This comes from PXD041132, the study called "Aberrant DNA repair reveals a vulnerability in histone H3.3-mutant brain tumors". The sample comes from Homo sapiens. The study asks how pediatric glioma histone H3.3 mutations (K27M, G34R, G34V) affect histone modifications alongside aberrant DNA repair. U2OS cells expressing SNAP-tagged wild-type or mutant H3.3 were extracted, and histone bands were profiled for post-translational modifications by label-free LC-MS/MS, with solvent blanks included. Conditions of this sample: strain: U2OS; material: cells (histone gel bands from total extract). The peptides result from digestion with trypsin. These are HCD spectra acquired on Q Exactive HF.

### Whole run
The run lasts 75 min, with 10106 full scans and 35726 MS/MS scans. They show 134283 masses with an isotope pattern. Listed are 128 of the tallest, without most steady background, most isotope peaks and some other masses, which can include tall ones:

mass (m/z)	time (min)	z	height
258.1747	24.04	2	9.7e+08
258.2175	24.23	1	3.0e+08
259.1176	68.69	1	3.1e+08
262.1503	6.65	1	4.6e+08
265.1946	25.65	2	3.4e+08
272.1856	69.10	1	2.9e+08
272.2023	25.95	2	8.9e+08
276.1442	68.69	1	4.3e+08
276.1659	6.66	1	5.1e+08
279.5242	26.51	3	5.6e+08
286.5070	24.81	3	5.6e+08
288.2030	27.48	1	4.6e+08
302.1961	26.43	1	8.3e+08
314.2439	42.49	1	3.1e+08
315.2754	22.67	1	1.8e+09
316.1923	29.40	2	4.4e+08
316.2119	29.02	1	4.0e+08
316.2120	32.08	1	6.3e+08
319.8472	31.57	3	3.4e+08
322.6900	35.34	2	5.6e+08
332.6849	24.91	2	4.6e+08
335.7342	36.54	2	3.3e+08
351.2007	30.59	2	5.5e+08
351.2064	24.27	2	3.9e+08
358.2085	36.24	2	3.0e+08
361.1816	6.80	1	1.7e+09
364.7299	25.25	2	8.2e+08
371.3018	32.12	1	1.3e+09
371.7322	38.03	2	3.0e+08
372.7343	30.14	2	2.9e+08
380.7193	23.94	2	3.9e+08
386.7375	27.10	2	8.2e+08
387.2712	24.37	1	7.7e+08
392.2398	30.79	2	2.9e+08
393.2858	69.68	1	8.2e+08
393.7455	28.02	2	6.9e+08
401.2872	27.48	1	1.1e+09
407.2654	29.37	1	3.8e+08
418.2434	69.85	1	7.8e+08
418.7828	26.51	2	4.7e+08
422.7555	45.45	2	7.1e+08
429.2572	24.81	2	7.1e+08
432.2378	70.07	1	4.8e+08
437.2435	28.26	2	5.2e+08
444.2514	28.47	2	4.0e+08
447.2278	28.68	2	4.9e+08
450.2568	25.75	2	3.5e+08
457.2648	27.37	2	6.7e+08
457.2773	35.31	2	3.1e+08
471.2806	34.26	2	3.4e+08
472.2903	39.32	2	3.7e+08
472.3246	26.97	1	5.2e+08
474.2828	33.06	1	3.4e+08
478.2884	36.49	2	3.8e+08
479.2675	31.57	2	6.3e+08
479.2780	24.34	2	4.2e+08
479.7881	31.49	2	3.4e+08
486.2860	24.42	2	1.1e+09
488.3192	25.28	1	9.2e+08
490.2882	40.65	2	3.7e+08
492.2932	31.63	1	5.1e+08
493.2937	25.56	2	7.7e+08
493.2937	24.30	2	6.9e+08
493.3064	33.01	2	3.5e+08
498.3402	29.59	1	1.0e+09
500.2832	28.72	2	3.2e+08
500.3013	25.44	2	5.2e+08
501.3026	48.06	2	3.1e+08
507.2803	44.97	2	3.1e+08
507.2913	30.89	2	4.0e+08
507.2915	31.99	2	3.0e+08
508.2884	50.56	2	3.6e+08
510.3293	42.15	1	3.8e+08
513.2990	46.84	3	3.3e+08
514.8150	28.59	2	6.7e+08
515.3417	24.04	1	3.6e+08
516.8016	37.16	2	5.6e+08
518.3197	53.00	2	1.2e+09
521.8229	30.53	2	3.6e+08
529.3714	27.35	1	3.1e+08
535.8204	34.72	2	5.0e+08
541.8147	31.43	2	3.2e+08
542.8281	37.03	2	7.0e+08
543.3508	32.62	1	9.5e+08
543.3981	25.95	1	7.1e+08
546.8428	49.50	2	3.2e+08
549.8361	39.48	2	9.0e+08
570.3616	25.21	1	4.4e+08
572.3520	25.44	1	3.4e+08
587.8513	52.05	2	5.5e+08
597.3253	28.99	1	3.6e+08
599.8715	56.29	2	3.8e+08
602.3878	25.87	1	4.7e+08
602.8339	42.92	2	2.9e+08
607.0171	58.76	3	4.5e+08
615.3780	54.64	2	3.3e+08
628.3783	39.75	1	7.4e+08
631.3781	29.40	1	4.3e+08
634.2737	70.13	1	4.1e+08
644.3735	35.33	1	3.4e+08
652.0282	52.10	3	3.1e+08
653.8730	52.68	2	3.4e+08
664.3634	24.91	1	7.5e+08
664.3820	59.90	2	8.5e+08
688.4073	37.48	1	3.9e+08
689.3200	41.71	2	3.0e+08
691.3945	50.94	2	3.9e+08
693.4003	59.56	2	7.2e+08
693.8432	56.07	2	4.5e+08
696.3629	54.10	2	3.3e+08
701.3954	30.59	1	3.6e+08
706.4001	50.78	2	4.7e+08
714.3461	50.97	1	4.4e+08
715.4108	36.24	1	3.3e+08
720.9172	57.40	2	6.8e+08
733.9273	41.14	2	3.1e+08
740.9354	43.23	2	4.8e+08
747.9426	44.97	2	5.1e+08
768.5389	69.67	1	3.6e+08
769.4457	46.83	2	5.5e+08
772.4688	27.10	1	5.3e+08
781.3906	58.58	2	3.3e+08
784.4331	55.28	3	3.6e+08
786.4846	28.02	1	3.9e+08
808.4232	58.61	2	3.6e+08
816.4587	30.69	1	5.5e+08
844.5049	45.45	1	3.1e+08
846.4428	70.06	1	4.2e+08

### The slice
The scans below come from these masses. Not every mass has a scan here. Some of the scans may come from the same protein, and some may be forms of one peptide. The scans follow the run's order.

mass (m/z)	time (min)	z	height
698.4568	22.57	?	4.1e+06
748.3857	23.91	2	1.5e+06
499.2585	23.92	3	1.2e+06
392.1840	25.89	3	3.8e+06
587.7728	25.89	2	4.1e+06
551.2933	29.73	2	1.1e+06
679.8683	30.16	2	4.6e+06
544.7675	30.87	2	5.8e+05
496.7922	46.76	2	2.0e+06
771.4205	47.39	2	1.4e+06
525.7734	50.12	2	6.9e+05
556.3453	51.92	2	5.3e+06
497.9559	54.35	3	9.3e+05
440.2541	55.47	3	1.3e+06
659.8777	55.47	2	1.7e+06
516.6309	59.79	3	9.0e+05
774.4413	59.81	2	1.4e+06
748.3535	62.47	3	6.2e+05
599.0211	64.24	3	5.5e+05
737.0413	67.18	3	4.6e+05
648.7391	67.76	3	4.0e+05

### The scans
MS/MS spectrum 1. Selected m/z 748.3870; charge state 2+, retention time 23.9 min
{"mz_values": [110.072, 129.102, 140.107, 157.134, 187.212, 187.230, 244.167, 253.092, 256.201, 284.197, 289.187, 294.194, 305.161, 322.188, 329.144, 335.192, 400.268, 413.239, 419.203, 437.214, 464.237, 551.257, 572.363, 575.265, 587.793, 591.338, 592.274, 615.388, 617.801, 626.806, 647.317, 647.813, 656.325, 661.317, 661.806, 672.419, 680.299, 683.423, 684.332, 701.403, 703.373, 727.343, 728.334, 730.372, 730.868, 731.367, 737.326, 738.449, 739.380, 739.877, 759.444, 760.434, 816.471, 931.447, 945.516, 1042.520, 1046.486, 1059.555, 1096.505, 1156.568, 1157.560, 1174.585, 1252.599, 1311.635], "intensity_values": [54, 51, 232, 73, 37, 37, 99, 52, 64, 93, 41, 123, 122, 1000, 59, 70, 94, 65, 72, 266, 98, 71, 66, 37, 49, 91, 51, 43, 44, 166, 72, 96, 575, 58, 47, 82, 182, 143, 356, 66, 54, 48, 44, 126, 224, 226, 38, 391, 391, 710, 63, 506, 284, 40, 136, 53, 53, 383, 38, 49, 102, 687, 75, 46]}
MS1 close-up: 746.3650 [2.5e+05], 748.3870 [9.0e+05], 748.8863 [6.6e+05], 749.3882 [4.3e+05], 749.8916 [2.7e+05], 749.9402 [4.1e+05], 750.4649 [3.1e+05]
Annotation: y(2) +PK 244.167; y(3) +R 400.268; y(5) +SK 615.388; y(6) +G 672.419; y(7) +S 759.444; y(8) +G 816.471; y(9) +E 945.516; y(10) +N 1059.555; y(11) +D 1174.585; y(11)++ 587.793; y(12) +H 1311.635; y(12)++ 656.325; b(2) +K[Propionyl]H 322.188; b(3) +D 437.214; b(4) +N 551.257; b(5) +E 680.299; b(6) +G 737.326; b(10) 1096.505; b(11) +R 1252.599; b(11)++ 626.806; y(1)-H2O 129.102; y(10)-NH3 1042.520; y(11)-H2O 1156.568; y(11)-NH3 1157.560; y(12)-H2O++ 647.317; y(12)-NH3++ 647.813; b(2)-NH3 305.161; b(3)-H2O 419.203; b(11)-H2O++ 617.801; a(1) 157.134; a(2) 294.194; prec-H2O++ 739.380; prec-NH3++ 739.877; internal-HD 253.092; immonium H 110.072
Top hit: K[Propionyl]HDNEGSGSKRPK [probable]
From: X-ray repair cross-complementing protein 6 (XRCC6, P12956)

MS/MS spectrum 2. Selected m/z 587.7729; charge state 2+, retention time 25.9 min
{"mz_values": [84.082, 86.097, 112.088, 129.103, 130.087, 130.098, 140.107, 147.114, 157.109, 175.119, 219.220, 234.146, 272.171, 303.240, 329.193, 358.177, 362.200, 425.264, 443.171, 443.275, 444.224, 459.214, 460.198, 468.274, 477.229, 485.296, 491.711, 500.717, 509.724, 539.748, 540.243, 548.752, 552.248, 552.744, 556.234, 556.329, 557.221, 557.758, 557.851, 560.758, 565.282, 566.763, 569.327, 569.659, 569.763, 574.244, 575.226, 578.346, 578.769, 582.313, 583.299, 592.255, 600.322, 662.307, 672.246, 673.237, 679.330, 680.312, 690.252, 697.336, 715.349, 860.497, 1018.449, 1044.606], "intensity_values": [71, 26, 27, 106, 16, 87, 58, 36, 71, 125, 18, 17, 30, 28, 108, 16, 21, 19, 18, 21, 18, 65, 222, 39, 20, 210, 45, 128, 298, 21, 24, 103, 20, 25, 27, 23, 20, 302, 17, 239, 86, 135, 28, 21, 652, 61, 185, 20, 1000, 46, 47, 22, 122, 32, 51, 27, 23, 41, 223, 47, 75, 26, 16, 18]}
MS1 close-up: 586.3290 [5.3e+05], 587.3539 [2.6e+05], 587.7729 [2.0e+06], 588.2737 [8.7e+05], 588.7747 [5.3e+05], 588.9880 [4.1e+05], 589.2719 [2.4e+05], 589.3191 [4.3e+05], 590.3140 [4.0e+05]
Annotation: y(1) +R 175.119; y(2) +P 272.171; y(3) +G 329.193; y(4) +R 485.296; y(5) +D 600.322; y(6) +D 715.349; y(6)++ 358.177; y(9) +GMD 1018.449; y(9)++ 509.724; b(4) 460.198; b(5) +D 575.226; b(6) +D 690.252; b(9)++ +RGP 500.717; y(1)-H2O 157.109; y(4)-NH3 468.274; y(5)-H2O 582.313; y(5)-NH3 583.299; y(6)-H2O 697.336; b(4)-NH3 443.171; b(5)-H2O 557.221; b(6)-H2O 672.246; b(9)-H2O++ 491.711; prec-H2O++ 578.769; immonium R-NH3 112.088
Top hit: RGMDDDRGPR [secure]
From: Eukaryotic translation initiation factor 3 subunit A (EIF3A, Q14152)

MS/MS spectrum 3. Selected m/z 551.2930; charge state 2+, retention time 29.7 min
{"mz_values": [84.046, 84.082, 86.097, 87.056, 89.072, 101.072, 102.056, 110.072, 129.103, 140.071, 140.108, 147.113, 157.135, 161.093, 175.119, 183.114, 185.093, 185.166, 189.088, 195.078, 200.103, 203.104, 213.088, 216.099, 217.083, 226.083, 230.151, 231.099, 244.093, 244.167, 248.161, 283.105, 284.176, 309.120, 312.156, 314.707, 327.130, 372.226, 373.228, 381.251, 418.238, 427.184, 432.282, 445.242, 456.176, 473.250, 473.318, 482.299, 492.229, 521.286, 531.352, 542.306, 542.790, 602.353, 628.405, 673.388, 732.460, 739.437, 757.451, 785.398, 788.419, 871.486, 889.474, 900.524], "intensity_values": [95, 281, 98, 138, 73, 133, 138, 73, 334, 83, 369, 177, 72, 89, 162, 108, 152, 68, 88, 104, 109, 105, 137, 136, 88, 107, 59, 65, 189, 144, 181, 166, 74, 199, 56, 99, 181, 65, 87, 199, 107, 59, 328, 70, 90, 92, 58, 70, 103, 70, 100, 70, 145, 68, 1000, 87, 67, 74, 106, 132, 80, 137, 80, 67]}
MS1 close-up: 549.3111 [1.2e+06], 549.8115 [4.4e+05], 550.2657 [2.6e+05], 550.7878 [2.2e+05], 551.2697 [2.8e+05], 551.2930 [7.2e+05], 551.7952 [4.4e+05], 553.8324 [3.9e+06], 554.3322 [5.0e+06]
Annotation: y(1) +K 147.113; y(2) +T 248.161; y(3) +K[Propionyl] 432.282; y(4) +V 531.352; y(5) +P 628.405; y(5)++ 314.707; y(6) +E 757.451; y(7) +N 871.486; b(2) +ET 231.099; y(1)-H2O 129.103; y(2)-H2O 230.151; y(6)-H2O 739.437; b(2)-H2O 213.088; b(3)-H2O 327.130; b(4)-H2O 456.176; a(1) 102.056; a(2) 203.104; internal-PVK[Propionyl] 381.251; internal-PVK[Propionyl]T 482.299; immonium E-H2O 84.046; immonium K-NH3 84.082; immonium N 87.056
Top hit: ETNEPVK[Propionyl]TK [probable]
From: X-ray repair cross-complementing protein 6 (XRCC6, P12956)

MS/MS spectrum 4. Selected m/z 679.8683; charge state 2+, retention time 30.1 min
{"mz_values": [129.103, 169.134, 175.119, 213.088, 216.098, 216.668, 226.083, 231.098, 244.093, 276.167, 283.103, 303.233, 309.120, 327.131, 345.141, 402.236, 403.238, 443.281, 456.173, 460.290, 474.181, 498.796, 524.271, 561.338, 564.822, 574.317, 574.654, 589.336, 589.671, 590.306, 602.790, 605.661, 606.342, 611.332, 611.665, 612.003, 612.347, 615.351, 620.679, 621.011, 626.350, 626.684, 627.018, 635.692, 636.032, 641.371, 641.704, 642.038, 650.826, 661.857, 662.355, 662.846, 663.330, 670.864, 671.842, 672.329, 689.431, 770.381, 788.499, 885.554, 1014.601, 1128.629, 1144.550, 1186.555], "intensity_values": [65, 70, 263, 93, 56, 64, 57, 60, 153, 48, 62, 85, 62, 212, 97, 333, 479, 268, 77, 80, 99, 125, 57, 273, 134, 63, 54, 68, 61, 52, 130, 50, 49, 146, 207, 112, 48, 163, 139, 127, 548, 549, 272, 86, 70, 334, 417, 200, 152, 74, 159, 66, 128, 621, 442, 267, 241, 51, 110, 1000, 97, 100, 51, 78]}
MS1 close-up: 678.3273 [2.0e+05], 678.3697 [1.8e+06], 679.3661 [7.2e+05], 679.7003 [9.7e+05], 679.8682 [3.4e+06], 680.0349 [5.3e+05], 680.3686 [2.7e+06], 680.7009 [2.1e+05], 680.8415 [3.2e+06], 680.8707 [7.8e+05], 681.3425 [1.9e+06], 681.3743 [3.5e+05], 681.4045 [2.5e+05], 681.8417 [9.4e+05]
Against scan 3, this peptide measures about 257.15 Da heavier. Recurring here: scan 3's b(2). Moved by the same mass, divided by the ion's charge: scan 3's y(3) to 689.431 (y(5) here), y(4) to 788.499 (y(6) here), y(5) to 885.554 (y(7) here), y(5)++ to 443.281 (y(7)++ here), y(6) to 1014.601 (y(8) here).
Annotation: y(1) +R 175.119; y(2) +T 276.167; y(3) +K[Propionyl] 460.290; y(4) +T 561.338; y(5) +K 689.431; y(6) +V 788.499; y(7) +P 885.554; y(7)++ 443.281; y(8) +E 1014.601; y(9) +N 1128.629; y(9)++ 564.822; y(10)++ +T 615.351; b(2) +ET 231.098; b(3) +N 345.141; b(4) +E 474.181; y(8)-H2O++ 498.796; y(10)-H2O++ 606.342; b(2)-H2O 213.088; b(3)-H2O 327.131; b(4)-H2O 456.173; prec-H2O++ 670.864
Top hit: ETNEPVKTK[Propionyl]TR [probable]
From: X-ray repair cross-complementing protein 6 (XRCC6, P12956)

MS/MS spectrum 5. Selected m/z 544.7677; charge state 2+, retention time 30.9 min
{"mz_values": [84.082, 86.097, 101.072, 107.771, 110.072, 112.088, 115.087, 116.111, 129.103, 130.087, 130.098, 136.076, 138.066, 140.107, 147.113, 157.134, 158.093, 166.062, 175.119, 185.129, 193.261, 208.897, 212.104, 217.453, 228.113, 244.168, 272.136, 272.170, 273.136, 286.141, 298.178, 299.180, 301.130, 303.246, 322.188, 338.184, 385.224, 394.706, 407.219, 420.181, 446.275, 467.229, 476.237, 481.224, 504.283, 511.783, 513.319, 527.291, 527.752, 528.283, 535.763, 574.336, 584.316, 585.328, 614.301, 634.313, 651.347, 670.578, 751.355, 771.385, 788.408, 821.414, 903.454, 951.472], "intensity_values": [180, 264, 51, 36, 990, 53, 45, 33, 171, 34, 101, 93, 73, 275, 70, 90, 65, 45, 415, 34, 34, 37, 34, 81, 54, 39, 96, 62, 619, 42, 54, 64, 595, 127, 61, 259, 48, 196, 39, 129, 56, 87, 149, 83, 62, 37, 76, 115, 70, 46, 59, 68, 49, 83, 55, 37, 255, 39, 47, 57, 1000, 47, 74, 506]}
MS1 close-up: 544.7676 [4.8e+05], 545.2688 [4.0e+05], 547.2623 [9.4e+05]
Annotation: y(1) +R 175.119; y(2) +Y 338.184; y(3) +E 467.229; y(4) +K[Propionyl] 651.347; y(5) +H 788.408; y(5)++ 394.706; y(6) +Y 951.472; y(6)++ 476.237; b(2) +HY 301.130; b(5) +HK[Propionyl]E 751.355; y(1)-NH3 158.093; y(5)-NH3 771.385; b(3)-H2O 420.181; a(2) 273.136; prec-H2O++ 535.763; internal-HK[Propionyl] 322.188; immonium H 110.072; immonium R-NH3 112.088; immonium Y 136.076
Top hit: HYHK[Propionyl]EYR [probable]
From: Large ribosomal subunit protein uL30 (RPL7, P18124)

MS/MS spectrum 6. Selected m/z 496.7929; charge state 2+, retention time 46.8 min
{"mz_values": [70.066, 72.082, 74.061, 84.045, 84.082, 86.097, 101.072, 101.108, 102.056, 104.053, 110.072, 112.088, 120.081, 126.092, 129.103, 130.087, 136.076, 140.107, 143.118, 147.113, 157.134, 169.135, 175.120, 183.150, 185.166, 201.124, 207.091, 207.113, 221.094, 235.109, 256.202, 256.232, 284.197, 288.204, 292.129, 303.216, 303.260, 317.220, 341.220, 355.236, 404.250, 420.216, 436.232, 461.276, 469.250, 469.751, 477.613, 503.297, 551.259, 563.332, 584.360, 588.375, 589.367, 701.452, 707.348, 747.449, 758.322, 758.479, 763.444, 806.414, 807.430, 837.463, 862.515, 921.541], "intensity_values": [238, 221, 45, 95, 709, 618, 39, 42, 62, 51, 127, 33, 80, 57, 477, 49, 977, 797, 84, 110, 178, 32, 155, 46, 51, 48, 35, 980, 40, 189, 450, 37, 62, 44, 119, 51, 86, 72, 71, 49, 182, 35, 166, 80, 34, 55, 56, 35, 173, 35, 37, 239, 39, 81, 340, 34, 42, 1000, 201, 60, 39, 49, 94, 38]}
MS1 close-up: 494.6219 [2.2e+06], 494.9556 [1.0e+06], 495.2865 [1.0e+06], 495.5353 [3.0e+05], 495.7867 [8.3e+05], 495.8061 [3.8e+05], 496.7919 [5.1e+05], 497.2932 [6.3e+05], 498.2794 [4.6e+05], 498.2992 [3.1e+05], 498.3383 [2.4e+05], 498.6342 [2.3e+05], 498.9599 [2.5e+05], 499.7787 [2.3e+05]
Annotation: y(1) +K 147.113; y(3) +GL 317.220; y(4) +S 404.250; y(5) +K[Propionyl] 588.375; y(6) +L 701.452; y(7) +G 758.479; y(8) +Y 921.541; y(8)++ 461.276; b(2) +AY 235.109; b(3) +G 292.129; y(1)-H2O 129.103; y(1)-NH3 130.087; a(2) 207.113; internal-YG 221.094; internal-GLK[Propionyl] 355.236; immonium K-NH3 84.082; immonium L/I 86.097; immonium K 101.108; immonium Y 136.076
Top hit: AYGLK[Propionyl]SGLK [probable]
From: X-ray repair cross-complementing protein 6 (XRCC6, P12956)

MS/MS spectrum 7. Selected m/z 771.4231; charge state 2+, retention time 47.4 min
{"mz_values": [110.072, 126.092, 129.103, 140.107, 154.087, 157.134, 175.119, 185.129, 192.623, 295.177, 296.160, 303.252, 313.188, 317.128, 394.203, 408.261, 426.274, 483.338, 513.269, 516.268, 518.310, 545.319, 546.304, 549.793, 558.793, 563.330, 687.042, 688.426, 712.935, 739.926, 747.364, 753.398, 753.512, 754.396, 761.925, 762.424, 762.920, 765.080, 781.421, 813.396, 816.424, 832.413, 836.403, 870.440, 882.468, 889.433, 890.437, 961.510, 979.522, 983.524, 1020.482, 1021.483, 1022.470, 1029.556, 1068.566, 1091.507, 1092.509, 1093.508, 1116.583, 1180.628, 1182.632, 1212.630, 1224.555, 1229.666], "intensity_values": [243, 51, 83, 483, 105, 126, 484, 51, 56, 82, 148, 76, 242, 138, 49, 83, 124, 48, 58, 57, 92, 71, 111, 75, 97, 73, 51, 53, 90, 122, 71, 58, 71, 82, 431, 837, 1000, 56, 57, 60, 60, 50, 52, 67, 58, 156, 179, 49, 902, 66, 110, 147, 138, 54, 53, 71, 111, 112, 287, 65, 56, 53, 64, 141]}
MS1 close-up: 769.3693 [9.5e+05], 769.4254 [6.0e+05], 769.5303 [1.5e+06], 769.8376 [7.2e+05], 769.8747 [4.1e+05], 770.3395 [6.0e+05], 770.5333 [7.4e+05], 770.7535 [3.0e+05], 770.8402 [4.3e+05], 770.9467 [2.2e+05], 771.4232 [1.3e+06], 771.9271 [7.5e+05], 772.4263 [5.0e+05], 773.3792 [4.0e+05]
Annotation: y(1) +R 175.119; y(7) 781.421; y(8) +T 882.468; y(9) +P 979.522; y(10) +H 1116.583; y(10)++ 558.793; y(11) +I 1229.666; b(2) +QK[Propionyl] 313.188; b(3) +I 426.274; b(4) +H 563.330; y(9)-H2O 961.510; y(10)-H2O++ 549.793; y(11)-NH3 1212.630; b(2)-H2O 295.177; b(2)-NH3 296.160; b(3)-H2O 408.261; b(4)-H2O 545.319; b(4)-NH3 546.304; prec-H2O++ 762.424; prec-NH3++ 762.920; immonium H 110.072
Top hit: QK[Propionyl]IHPTSVISGYR [probable]
From: T-complex protein 1 subunit alpha (TCP1, P17987)

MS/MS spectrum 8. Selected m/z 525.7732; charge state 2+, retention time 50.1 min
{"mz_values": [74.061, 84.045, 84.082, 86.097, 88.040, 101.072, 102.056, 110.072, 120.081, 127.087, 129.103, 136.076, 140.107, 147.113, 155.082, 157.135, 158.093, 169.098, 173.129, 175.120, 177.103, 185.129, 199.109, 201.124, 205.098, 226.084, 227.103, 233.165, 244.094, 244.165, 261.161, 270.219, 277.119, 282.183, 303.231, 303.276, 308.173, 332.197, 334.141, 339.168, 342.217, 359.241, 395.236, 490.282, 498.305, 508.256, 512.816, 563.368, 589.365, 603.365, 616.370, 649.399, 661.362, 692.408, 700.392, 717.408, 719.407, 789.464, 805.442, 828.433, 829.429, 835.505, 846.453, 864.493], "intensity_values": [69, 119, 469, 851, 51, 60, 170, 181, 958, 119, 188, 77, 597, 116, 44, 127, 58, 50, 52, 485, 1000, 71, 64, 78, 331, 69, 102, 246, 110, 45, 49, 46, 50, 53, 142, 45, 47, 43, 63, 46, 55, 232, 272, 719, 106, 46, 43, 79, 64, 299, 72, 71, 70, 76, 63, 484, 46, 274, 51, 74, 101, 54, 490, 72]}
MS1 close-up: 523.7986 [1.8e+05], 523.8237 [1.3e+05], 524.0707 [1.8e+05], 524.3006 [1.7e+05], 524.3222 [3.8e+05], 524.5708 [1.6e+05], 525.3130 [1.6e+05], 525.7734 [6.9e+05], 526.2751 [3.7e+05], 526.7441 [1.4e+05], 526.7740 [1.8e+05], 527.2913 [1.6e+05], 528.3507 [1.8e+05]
Annotation: y(1) +R 175.120; y(2) +K[Propionyl] 359.241; y(3) +M 490.282; y(4) +I 603.365; y(5) +N 717.408; y(6) +E 846.453; b(2) +GF 205.098; b(3) +E 334.141; y(1)-NH3 158.093; y(2)-NH3 342.217; y(6)-NH3 829.429; a(2) 177.103; internal-EN-H2O 226.084; internal-EN 244.094; internal-FE 277.119; immonium E-H2O 84.045; immonium L/I 86.097; immonium E 102.056; immonium F 120.081
Top hit: GFENIMK[Propionyl]R [probable]
From: Transmembrane protein 214 (TMEM214, Q6NUQ4)

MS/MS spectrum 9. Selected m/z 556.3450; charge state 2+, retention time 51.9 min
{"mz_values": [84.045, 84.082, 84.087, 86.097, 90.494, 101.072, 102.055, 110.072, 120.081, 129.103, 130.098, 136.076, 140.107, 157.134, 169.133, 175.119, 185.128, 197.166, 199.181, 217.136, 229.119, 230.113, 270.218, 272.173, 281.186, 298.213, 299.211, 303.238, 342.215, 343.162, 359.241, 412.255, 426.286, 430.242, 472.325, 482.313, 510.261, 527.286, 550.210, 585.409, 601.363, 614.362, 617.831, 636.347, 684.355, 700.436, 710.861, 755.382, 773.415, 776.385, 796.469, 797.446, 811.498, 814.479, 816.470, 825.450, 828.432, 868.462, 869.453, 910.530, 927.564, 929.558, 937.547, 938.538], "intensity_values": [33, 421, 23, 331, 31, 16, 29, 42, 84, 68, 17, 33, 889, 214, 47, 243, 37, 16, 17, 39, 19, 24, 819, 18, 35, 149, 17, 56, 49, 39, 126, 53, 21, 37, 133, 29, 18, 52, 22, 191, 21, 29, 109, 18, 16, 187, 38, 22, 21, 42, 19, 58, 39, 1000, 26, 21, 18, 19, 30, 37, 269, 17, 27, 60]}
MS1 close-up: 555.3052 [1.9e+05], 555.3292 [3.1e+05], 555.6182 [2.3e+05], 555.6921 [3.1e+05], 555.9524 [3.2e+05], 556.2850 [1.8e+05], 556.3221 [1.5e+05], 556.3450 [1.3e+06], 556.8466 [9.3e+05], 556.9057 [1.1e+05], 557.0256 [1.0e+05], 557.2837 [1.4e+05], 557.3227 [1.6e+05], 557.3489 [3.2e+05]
Annotation: y(1) +R 175.119; y(2) +K[Propionyl] 359.241; y(3) +I 472.325; y(4) +L 585.409; y(5) +D 700.436; y(6) +N 814.479; y(7) +L 927.564; b(2) +K[Propionyl]L 298.213; b(3) +N 412.255; b(4) +D 527.286; y(2)-NH3 342.215; y(6)-H2O 796.469; y(6)-NH3 797.446; y(7)-NH3 910.530; b(2)-NH3 281.186; b(4)-NH3 510.261; a(1) 157.134; a(2) 270.218; internal-DL 229.119; internal-LND 343.162; immonium L/I 86.097
Top hit: K[Propionyl]LNDLIK[Propionyl]R [probable]
From: EH domain-containing protein 4 (EHD4, Q9H223) (or a close relative)

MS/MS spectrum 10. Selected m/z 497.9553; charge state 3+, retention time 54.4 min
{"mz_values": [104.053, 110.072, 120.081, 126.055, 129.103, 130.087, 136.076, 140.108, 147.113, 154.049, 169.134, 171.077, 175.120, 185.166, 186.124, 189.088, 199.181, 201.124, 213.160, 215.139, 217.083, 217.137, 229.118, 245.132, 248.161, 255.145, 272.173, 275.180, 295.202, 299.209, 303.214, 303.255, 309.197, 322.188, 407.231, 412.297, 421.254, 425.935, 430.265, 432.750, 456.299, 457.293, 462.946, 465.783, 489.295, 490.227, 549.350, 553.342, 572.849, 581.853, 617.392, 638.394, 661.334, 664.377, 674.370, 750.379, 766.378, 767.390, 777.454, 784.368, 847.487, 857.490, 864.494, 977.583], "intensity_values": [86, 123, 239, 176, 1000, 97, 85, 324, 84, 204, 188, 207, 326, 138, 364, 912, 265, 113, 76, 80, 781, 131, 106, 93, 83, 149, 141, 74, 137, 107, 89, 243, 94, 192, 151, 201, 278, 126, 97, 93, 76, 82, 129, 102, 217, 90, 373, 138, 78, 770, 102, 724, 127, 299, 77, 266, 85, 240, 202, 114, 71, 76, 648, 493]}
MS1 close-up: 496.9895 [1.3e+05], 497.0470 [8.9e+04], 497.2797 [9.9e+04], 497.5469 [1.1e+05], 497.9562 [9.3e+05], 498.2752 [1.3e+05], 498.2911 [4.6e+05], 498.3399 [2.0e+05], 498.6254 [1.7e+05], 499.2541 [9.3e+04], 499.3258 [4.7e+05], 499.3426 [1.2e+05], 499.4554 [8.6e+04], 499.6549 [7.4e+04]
Annotation: y(1) +R 175.120; y(2) +F 322.188; y(3) +V 421.254; y(4) +K 549.350; y(4)++ 275.180; y(5) +D 664.377; y(6) +L 777.454; y(7) +S 864.494; y(7)++ 432.750; y(8) +L 977.583; y(8)++ 489.295; y(9)++ +K 553.342; y(10)++ +G 581.853; y(11)++ +L 638.394; y(11)+++ 425.935; b(2) +SE 217.083; y(10)-H2O++ 572.849; a(2) 189.088; internal-GK 186.124; internal-LS 201.124; internal-LD 229.118; internal-LGK 299.209; immonium F 120.081
Top hit: SELGKLSLDKVFR [secure]
From: Stomatin-like protein 2, mitochondrial (STOML2, Q9UJZ1)

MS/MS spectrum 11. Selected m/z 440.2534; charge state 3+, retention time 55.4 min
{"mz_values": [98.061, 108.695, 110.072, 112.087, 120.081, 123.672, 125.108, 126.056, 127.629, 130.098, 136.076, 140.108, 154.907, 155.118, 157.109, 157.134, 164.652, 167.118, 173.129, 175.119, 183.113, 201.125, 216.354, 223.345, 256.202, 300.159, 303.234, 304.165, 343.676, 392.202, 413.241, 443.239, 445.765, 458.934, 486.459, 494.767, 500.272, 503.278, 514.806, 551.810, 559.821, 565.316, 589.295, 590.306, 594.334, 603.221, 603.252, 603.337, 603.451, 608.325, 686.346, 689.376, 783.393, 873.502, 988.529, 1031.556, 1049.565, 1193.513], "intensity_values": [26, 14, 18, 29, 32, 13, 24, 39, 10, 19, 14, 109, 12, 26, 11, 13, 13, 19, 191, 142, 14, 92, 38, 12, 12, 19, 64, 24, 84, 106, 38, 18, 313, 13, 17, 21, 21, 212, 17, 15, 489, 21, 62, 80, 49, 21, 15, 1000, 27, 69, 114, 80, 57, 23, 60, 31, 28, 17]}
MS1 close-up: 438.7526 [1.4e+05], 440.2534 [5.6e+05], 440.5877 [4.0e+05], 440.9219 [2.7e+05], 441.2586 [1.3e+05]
Annotation: y(1) +R 175.119; y(2) +E 304.165; y(6)++ 445.765; y(7)++ +D 503.278; y(8)++ +L 559.821; y(9)++ +S 603.337; b(2) +LS 201.125; y(1)-H2O 157.109; y(3)-NH3 443.239; y(4)-NH3 590.306; y(5)-NH3 689.376; y(6)-NH3 873.502; y(7)-NH3 988.529; y(7)-NH3++ 494.767; y(9)-H2O++ 594.334; b(2)-H2O 183.113; a(2) 173.129; internal-DK[Propionyl] 300.159; internal-LDK[Propionyl] 413.241; internal-SLDK[Propionyl] 500.272; immonium R-NH3 112.087; immonium F 120.081
Top hit: LSLDK[Propionyl]VFRER [probable]
From: Stomatin-like protein 2, mitochondrial (STOML2, Q9UJZ1)

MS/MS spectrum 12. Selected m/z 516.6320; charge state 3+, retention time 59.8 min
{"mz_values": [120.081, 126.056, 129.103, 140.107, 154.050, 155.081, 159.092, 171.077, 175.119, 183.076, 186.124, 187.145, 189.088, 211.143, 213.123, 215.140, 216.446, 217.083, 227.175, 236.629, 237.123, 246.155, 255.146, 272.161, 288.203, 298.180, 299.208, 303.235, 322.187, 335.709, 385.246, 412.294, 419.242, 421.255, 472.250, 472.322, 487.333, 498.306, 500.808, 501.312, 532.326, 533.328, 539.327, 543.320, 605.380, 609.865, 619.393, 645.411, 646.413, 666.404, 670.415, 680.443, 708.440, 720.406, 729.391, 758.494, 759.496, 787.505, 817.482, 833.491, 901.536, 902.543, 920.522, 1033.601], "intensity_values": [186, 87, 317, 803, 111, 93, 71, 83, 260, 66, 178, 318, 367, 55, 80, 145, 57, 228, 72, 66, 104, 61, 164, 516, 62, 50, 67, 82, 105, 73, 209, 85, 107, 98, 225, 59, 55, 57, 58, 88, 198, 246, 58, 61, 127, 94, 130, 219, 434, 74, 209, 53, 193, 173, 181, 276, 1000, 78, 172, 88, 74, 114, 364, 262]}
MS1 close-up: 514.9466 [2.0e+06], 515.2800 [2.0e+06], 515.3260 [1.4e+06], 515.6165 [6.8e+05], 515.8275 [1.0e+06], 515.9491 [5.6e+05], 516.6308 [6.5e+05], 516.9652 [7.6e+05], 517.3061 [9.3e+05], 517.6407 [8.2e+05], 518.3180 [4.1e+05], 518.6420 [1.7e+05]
Against scan 10, the neutral mass is about 56.03 Da heavier. The peaks in common include scan 10's b(2), y(1), y(2) and y(3). Moved by the same mass: scan 10's y(4) to 605.380, y(5) to 720.406, y(6) to 833.491, y(7) to 920.522, y(8) to 1033.601.
Annotation: y(1) +R 175.119; y(2) +F 322.187; y(3) +V 421.255; y(4) +K[Propionyl] 605.380; y(5) +D 720.406; y(6) +L 833.491; y(7) +S 920.522; y(8) +L 1033.601; y(10)++ +GK 609.865; y(11)++ +L 666.404; b(2) +SE 217.083; a(2) 189.088; internal-LGK 299.208; internal-LGKL 412.294; immonium F 120.081
Top hit: SELGKLSLDK[Propionyl]VFR [probable]
From: Stomatin-like protein 2, mitochondrial (STOML2, Q9UJZ1)

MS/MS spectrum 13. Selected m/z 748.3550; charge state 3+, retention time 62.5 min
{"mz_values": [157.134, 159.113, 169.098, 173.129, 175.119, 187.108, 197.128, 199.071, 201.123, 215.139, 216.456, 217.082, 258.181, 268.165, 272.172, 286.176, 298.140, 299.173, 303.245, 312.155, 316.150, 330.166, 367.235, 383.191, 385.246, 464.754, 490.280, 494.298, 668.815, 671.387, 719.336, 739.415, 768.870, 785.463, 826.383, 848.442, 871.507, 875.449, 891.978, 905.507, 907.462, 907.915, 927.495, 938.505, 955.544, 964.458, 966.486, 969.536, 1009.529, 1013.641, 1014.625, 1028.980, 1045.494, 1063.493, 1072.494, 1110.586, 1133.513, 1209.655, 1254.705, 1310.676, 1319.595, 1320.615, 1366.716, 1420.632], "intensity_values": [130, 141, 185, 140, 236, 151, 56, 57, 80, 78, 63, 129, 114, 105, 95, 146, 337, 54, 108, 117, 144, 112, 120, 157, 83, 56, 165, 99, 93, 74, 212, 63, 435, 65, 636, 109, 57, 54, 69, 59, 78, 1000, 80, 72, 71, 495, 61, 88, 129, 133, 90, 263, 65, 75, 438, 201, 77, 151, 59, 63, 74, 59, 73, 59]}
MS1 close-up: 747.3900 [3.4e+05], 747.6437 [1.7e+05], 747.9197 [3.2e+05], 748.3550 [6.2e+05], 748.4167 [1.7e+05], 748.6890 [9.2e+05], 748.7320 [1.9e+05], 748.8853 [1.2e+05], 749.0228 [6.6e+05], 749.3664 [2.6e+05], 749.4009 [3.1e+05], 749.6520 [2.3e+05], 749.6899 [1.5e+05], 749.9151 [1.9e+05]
Annotation: y(1) +R 175.119; y(3) +K[Propionyl]M 490.280; y(9)++ 668.815; y(10)++ +T 719.336; y(11)++ +V 768.870; y(12)++ +D 826.383; y(13)++ +Y 907.915; y(14)++ +L 964.458; y(15)++ +E 1028.980; y(16)++ +S 1072.494; b(2) +VS 187.108; b(3) +E 316.150; y(8)-NH3 1133.513; y(9)-NH3 1319.595; y(10)-NH3 1420.632; y(16)-H2O++ 1063.493; b(2)-H2O 169.098; b(3)-H2O 298.140; a(2) 159.113; internal-VT-CO 173.129; internal-SE-H2O 199.071; internal-VT 201.123; internal-SE 217.082; internal-SEL-H2O 312.155; internal-SEL 330.166
Top hit: VSELYDVTWEEMRDK[Propionyl]MR [probable]
From: ER membrane protein complex subunit 2 (EMC2, Q15006)

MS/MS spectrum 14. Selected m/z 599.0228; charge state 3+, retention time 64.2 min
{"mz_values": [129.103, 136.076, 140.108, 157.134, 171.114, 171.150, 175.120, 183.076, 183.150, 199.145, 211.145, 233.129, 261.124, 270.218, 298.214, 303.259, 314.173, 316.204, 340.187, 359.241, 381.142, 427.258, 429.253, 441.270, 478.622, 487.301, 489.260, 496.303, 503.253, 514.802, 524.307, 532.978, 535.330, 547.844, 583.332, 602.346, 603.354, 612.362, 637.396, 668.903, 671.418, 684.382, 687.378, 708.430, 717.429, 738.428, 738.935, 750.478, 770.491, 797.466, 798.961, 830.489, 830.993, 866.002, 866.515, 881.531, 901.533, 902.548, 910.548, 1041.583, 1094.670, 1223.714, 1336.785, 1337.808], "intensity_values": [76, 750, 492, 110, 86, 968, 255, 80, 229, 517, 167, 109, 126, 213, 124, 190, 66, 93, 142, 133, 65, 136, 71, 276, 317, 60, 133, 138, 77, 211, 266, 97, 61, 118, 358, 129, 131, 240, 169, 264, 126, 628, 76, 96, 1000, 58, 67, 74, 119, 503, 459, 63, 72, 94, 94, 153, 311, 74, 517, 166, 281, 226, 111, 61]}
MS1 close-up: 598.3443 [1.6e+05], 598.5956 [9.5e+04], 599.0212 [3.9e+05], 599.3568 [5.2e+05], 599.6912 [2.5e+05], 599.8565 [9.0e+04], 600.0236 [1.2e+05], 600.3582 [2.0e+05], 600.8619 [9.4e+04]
Annotation: y(1) +R 175.120; y(2) +K[Propionyl] 359.241; y(3) +H 496.303; y(4) +S 583.332; y(5) +T 684.382; y(6) +L 797.466; y(7) +L 910.548; y(8) +K[Propionyl] 1094.670; y(8)++ 547.844; y(9) +E 1223.714; y(9)++ 612.362; y(10)++ +L 668.903; y(11)++ +P 717.429; y(11)+++ 478.622; y(12)++ +Y 798.961; y(12)+++ 532.978; b(2) +VV 199.145; y(9)-H2O++ 603.354; y(11)-H2O++ 708.430; a(2) 171.150; internal-PL-CO 183.150; internal-PL 211.145; internal-YP-CO 233.129; internal-YP 261.124; internal-K[Propionyl]L-CO 270.218; internal-K[Propionyl]L 298.214; internal-EK[Propionyl] 314.173; internal-PLE 340.187; internal-LEK[Propionyl] 427.258; internal-YPLE 503.253; internal-PLEK[Propionyl] 524.307; internal-PLEK[Propionyl]L 637.396; internal-PLEK[Propionyl]LL 750.478; immonium Y 136.076
Top hit: VVYPLEK[Propionyl]LLTSHK[Propionyl]R [probable]
From: H/ACA ribonucleoprotein complex subunit DKC1 (DKC1, O60832)

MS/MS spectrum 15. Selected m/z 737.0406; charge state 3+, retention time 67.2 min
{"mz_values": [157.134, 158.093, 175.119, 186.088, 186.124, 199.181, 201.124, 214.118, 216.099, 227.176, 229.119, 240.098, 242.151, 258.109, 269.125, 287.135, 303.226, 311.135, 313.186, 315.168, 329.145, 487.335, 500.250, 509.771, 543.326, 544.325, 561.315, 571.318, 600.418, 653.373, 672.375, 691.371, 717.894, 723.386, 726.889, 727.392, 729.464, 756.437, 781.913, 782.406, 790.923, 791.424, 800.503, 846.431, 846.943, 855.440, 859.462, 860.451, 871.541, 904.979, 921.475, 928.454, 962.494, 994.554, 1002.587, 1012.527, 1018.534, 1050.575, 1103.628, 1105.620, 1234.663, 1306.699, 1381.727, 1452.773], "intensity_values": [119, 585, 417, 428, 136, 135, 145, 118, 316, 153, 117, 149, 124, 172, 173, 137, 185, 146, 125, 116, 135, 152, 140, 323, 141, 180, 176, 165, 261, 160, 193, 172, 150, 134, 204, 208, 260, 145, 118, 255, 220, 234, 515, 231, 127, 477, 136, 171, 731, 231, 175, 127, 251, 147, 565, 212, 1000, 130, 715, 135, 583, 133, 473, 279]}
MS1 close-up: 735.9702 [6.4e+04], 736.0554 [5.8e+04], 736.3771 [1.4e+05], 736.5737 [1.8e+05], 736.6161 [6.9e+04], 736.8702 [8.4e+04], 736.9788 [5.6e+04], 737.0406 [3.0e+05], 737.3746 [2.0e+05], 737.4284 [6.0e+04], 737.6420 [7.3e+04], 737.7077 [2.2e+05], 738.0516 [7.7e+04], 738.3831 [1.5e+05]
Annotation: y(1) +R 175.119; y(3) +K[Propionyl]K 487.335; y(4) +I 600.418; y(5) +E 729.464; y(6) +A 800.503; y(7) +A 871.541; y(8) +M 1002.587; y(9) +T 1103.628; y(10) +M 1234.663; y(11) +F 1381.727; y(11)++ 691.371; y(12) +A 1452.773; y(12)++ 726.889; y(13)++ +Q 790.923; y(14)++ +E 855.440; y(15)++ +V 904.979; y(17)++ +TN 1012.527; b(2) +NA 186.088; b(3) +T 287.135; b(5) +NV 500.250; y(12)-H2O++ 717.894; y(13)-H2O++ 781.913; y(13)-NH3++ 782.406; y(14)-H2O++ 846.431; b(3)-H2O 269.125; a(2) 158.093; internal-NV-CO 186.124; internal-VE-CO 201.124; internal-NV 214.118; internal-TN 216.099; internal-VE 229.119; internal-EQ-H2O 240.098; internal-EQ 258.109; internal-EQA-H2O 311.135; internal-TNV 315.168; internal-EQA 329.145; y(12)++ isotope 727.392; y(13)++ isotope 791.424
Top hit: NATNVEQAFMTMAAEIK[Propionyl]KR [favoured] or NATNVEQAFMTMAAEIKK[Propionyl]R [outside chance]
From: Ras-related protein Rab-1B (RAB1B, Q9H0U4)

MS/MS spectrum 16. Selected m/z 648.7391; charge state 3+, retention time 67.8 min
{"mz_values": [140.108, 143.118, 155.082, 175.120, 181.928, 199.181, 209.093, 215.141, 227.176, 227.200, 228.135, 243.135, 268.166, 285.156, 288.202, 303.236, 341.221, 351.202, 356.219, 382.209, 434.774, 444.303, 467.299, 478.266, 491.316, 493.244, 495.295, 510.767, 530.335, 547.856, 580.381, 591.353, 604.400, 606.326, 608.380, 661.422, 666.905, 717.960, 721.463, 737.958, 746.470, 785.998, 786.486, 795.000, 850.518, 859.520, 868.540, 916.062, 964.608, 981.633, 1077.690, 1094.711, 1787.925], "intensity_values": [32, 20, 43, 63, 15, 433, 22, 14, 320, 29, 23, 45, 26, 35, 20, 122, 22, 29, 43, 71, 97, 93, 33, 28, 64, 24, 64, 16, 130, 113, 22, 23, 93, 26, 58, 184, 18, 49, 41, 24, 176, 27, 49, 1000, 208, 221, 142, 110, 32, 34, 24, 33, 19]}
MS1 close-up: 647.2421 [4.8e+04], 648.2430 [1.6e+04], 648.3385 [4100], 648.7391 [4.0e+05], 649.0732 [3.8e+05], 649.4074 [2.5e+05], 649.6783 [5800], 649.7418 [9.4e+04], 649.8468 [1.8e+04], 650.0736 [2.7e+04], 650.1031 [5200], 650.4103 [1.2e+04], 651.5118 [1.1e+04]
Annotation: y(1) +R 175.120; y(2) +I 288.202; y(3) +R 444.303; y(7) 868.540; y(7)++ 434.774; y(8) +I 981.633; y(8)++ 491.316; y(9) +L 1094.711; y(9)++ 547.856; y(10)++ +I 604.400; y(11)++ +N 661.422; y(12)++ +L 717.960; y(13)++ +G 746.470; y(14)++ +P 795.000; y(14)+++ 530.335; y(15)++ +E 859.520; y(16)++ +L 916.062; b(2) +IL 227.176; b(3) +E 356.219; b(8) 850.518; y(8)-NH3 964.608; y(9)-NH3 1077.690; y(13)-NH3++ 737.958; y(14)-H2O++ 785.998; y(14)-NH3++ 786.486; a(2) 199.181; internal-PG 155.082; internal-LE-CO 215.141; internal-LN 228.135; internal-LE 243.135; internal-PGL 268.166; internal-GLN 285.156; internal-LNI 341.221; internal-PGLN 382.209; internal-PGLNI 495.295; internal-PGLNIL 608.380
Top hit: ILEPGLNILIPVLDRIR [secure]
From: Stomatin-like protein 2, mitochondrial (STOML2, Q9UJZ1)

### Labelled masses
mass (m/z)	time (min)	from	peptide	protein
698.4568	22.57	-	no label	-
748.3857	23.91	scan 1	K[Propionyl]HDNEGSGSKRPK	XRCC6
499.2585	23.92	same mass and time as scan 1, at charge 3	K[Propionyl]HDNEGSGSKRPK	XRCC6
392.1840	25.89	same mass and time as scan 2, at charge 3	RGMDDDRGPR	EIF3A
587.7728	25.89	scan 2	RGMDDDRGPR	EIF3A
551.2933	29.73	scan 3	ETNEPVK[Propionyl]TK	XRCC6
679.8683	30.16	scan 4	ETNEPVKTK[Propionyl]TR	XRCC6
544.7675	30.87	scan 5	HYHK[Propionyl]EYR	RPL7
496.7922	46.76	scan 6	AYGLK[Propionyl]SGLK	XRCC6
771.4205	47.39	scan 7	QK[Propionyl]IHPTSVISGYR	TCP1
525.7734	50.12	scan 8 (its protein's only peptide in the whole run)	GFENIMK[Propionyl]R	TMEM214 (rests on one peptide)
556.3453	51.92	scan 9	K[Propionyl]LNDLIK[Propionyl]R	EHD4 (or a close relative)
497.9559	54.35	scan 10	SELGKLSLDKVFR	STOML2
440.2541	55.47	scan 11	LSLDK[Propionyl]VFRER	STOML2
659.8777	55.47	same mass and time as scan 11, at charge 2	LSLDK[Propionyl]VFRER	STOML2
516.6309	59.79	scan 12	SELGKLSLDK[Propionyl]VFR	STOML2
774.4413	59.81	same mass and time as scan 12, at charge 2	SELGKLSLDK[Propionyl]VFR	STOML2
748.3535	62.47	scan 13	VSELYDVTWEEMRDK[Propionyl]MR	EMC2
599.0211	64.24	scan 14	VVYPLEK[Propionyl]LLTSHK[Propionyl]R	DKC1
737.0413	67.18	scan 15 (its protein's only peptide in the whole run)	NATNVEQAFMTMAAEIK[Propionyl]KR (site uncertain)	RAB1B (rests on one peptide)
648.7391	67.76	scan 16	ILEPGLNILIPVLDRIR	STOML2

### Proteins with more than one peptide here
- Scans 1, 3, 4 and 6: 4 peptides of X-ray repair cross-complementing protein 6 (XRCC6, P12956). These scans cover residues 291-301, 544-556 and 587-595 of its 609 residues.
- Scans 10, 11, 12 and 16: 3 peptides of Stomatin-like protein 2, mitochondrial (STOML2, Q9UJZ1). These scans cover residues 58-74 and 136-150 of its 356 residues.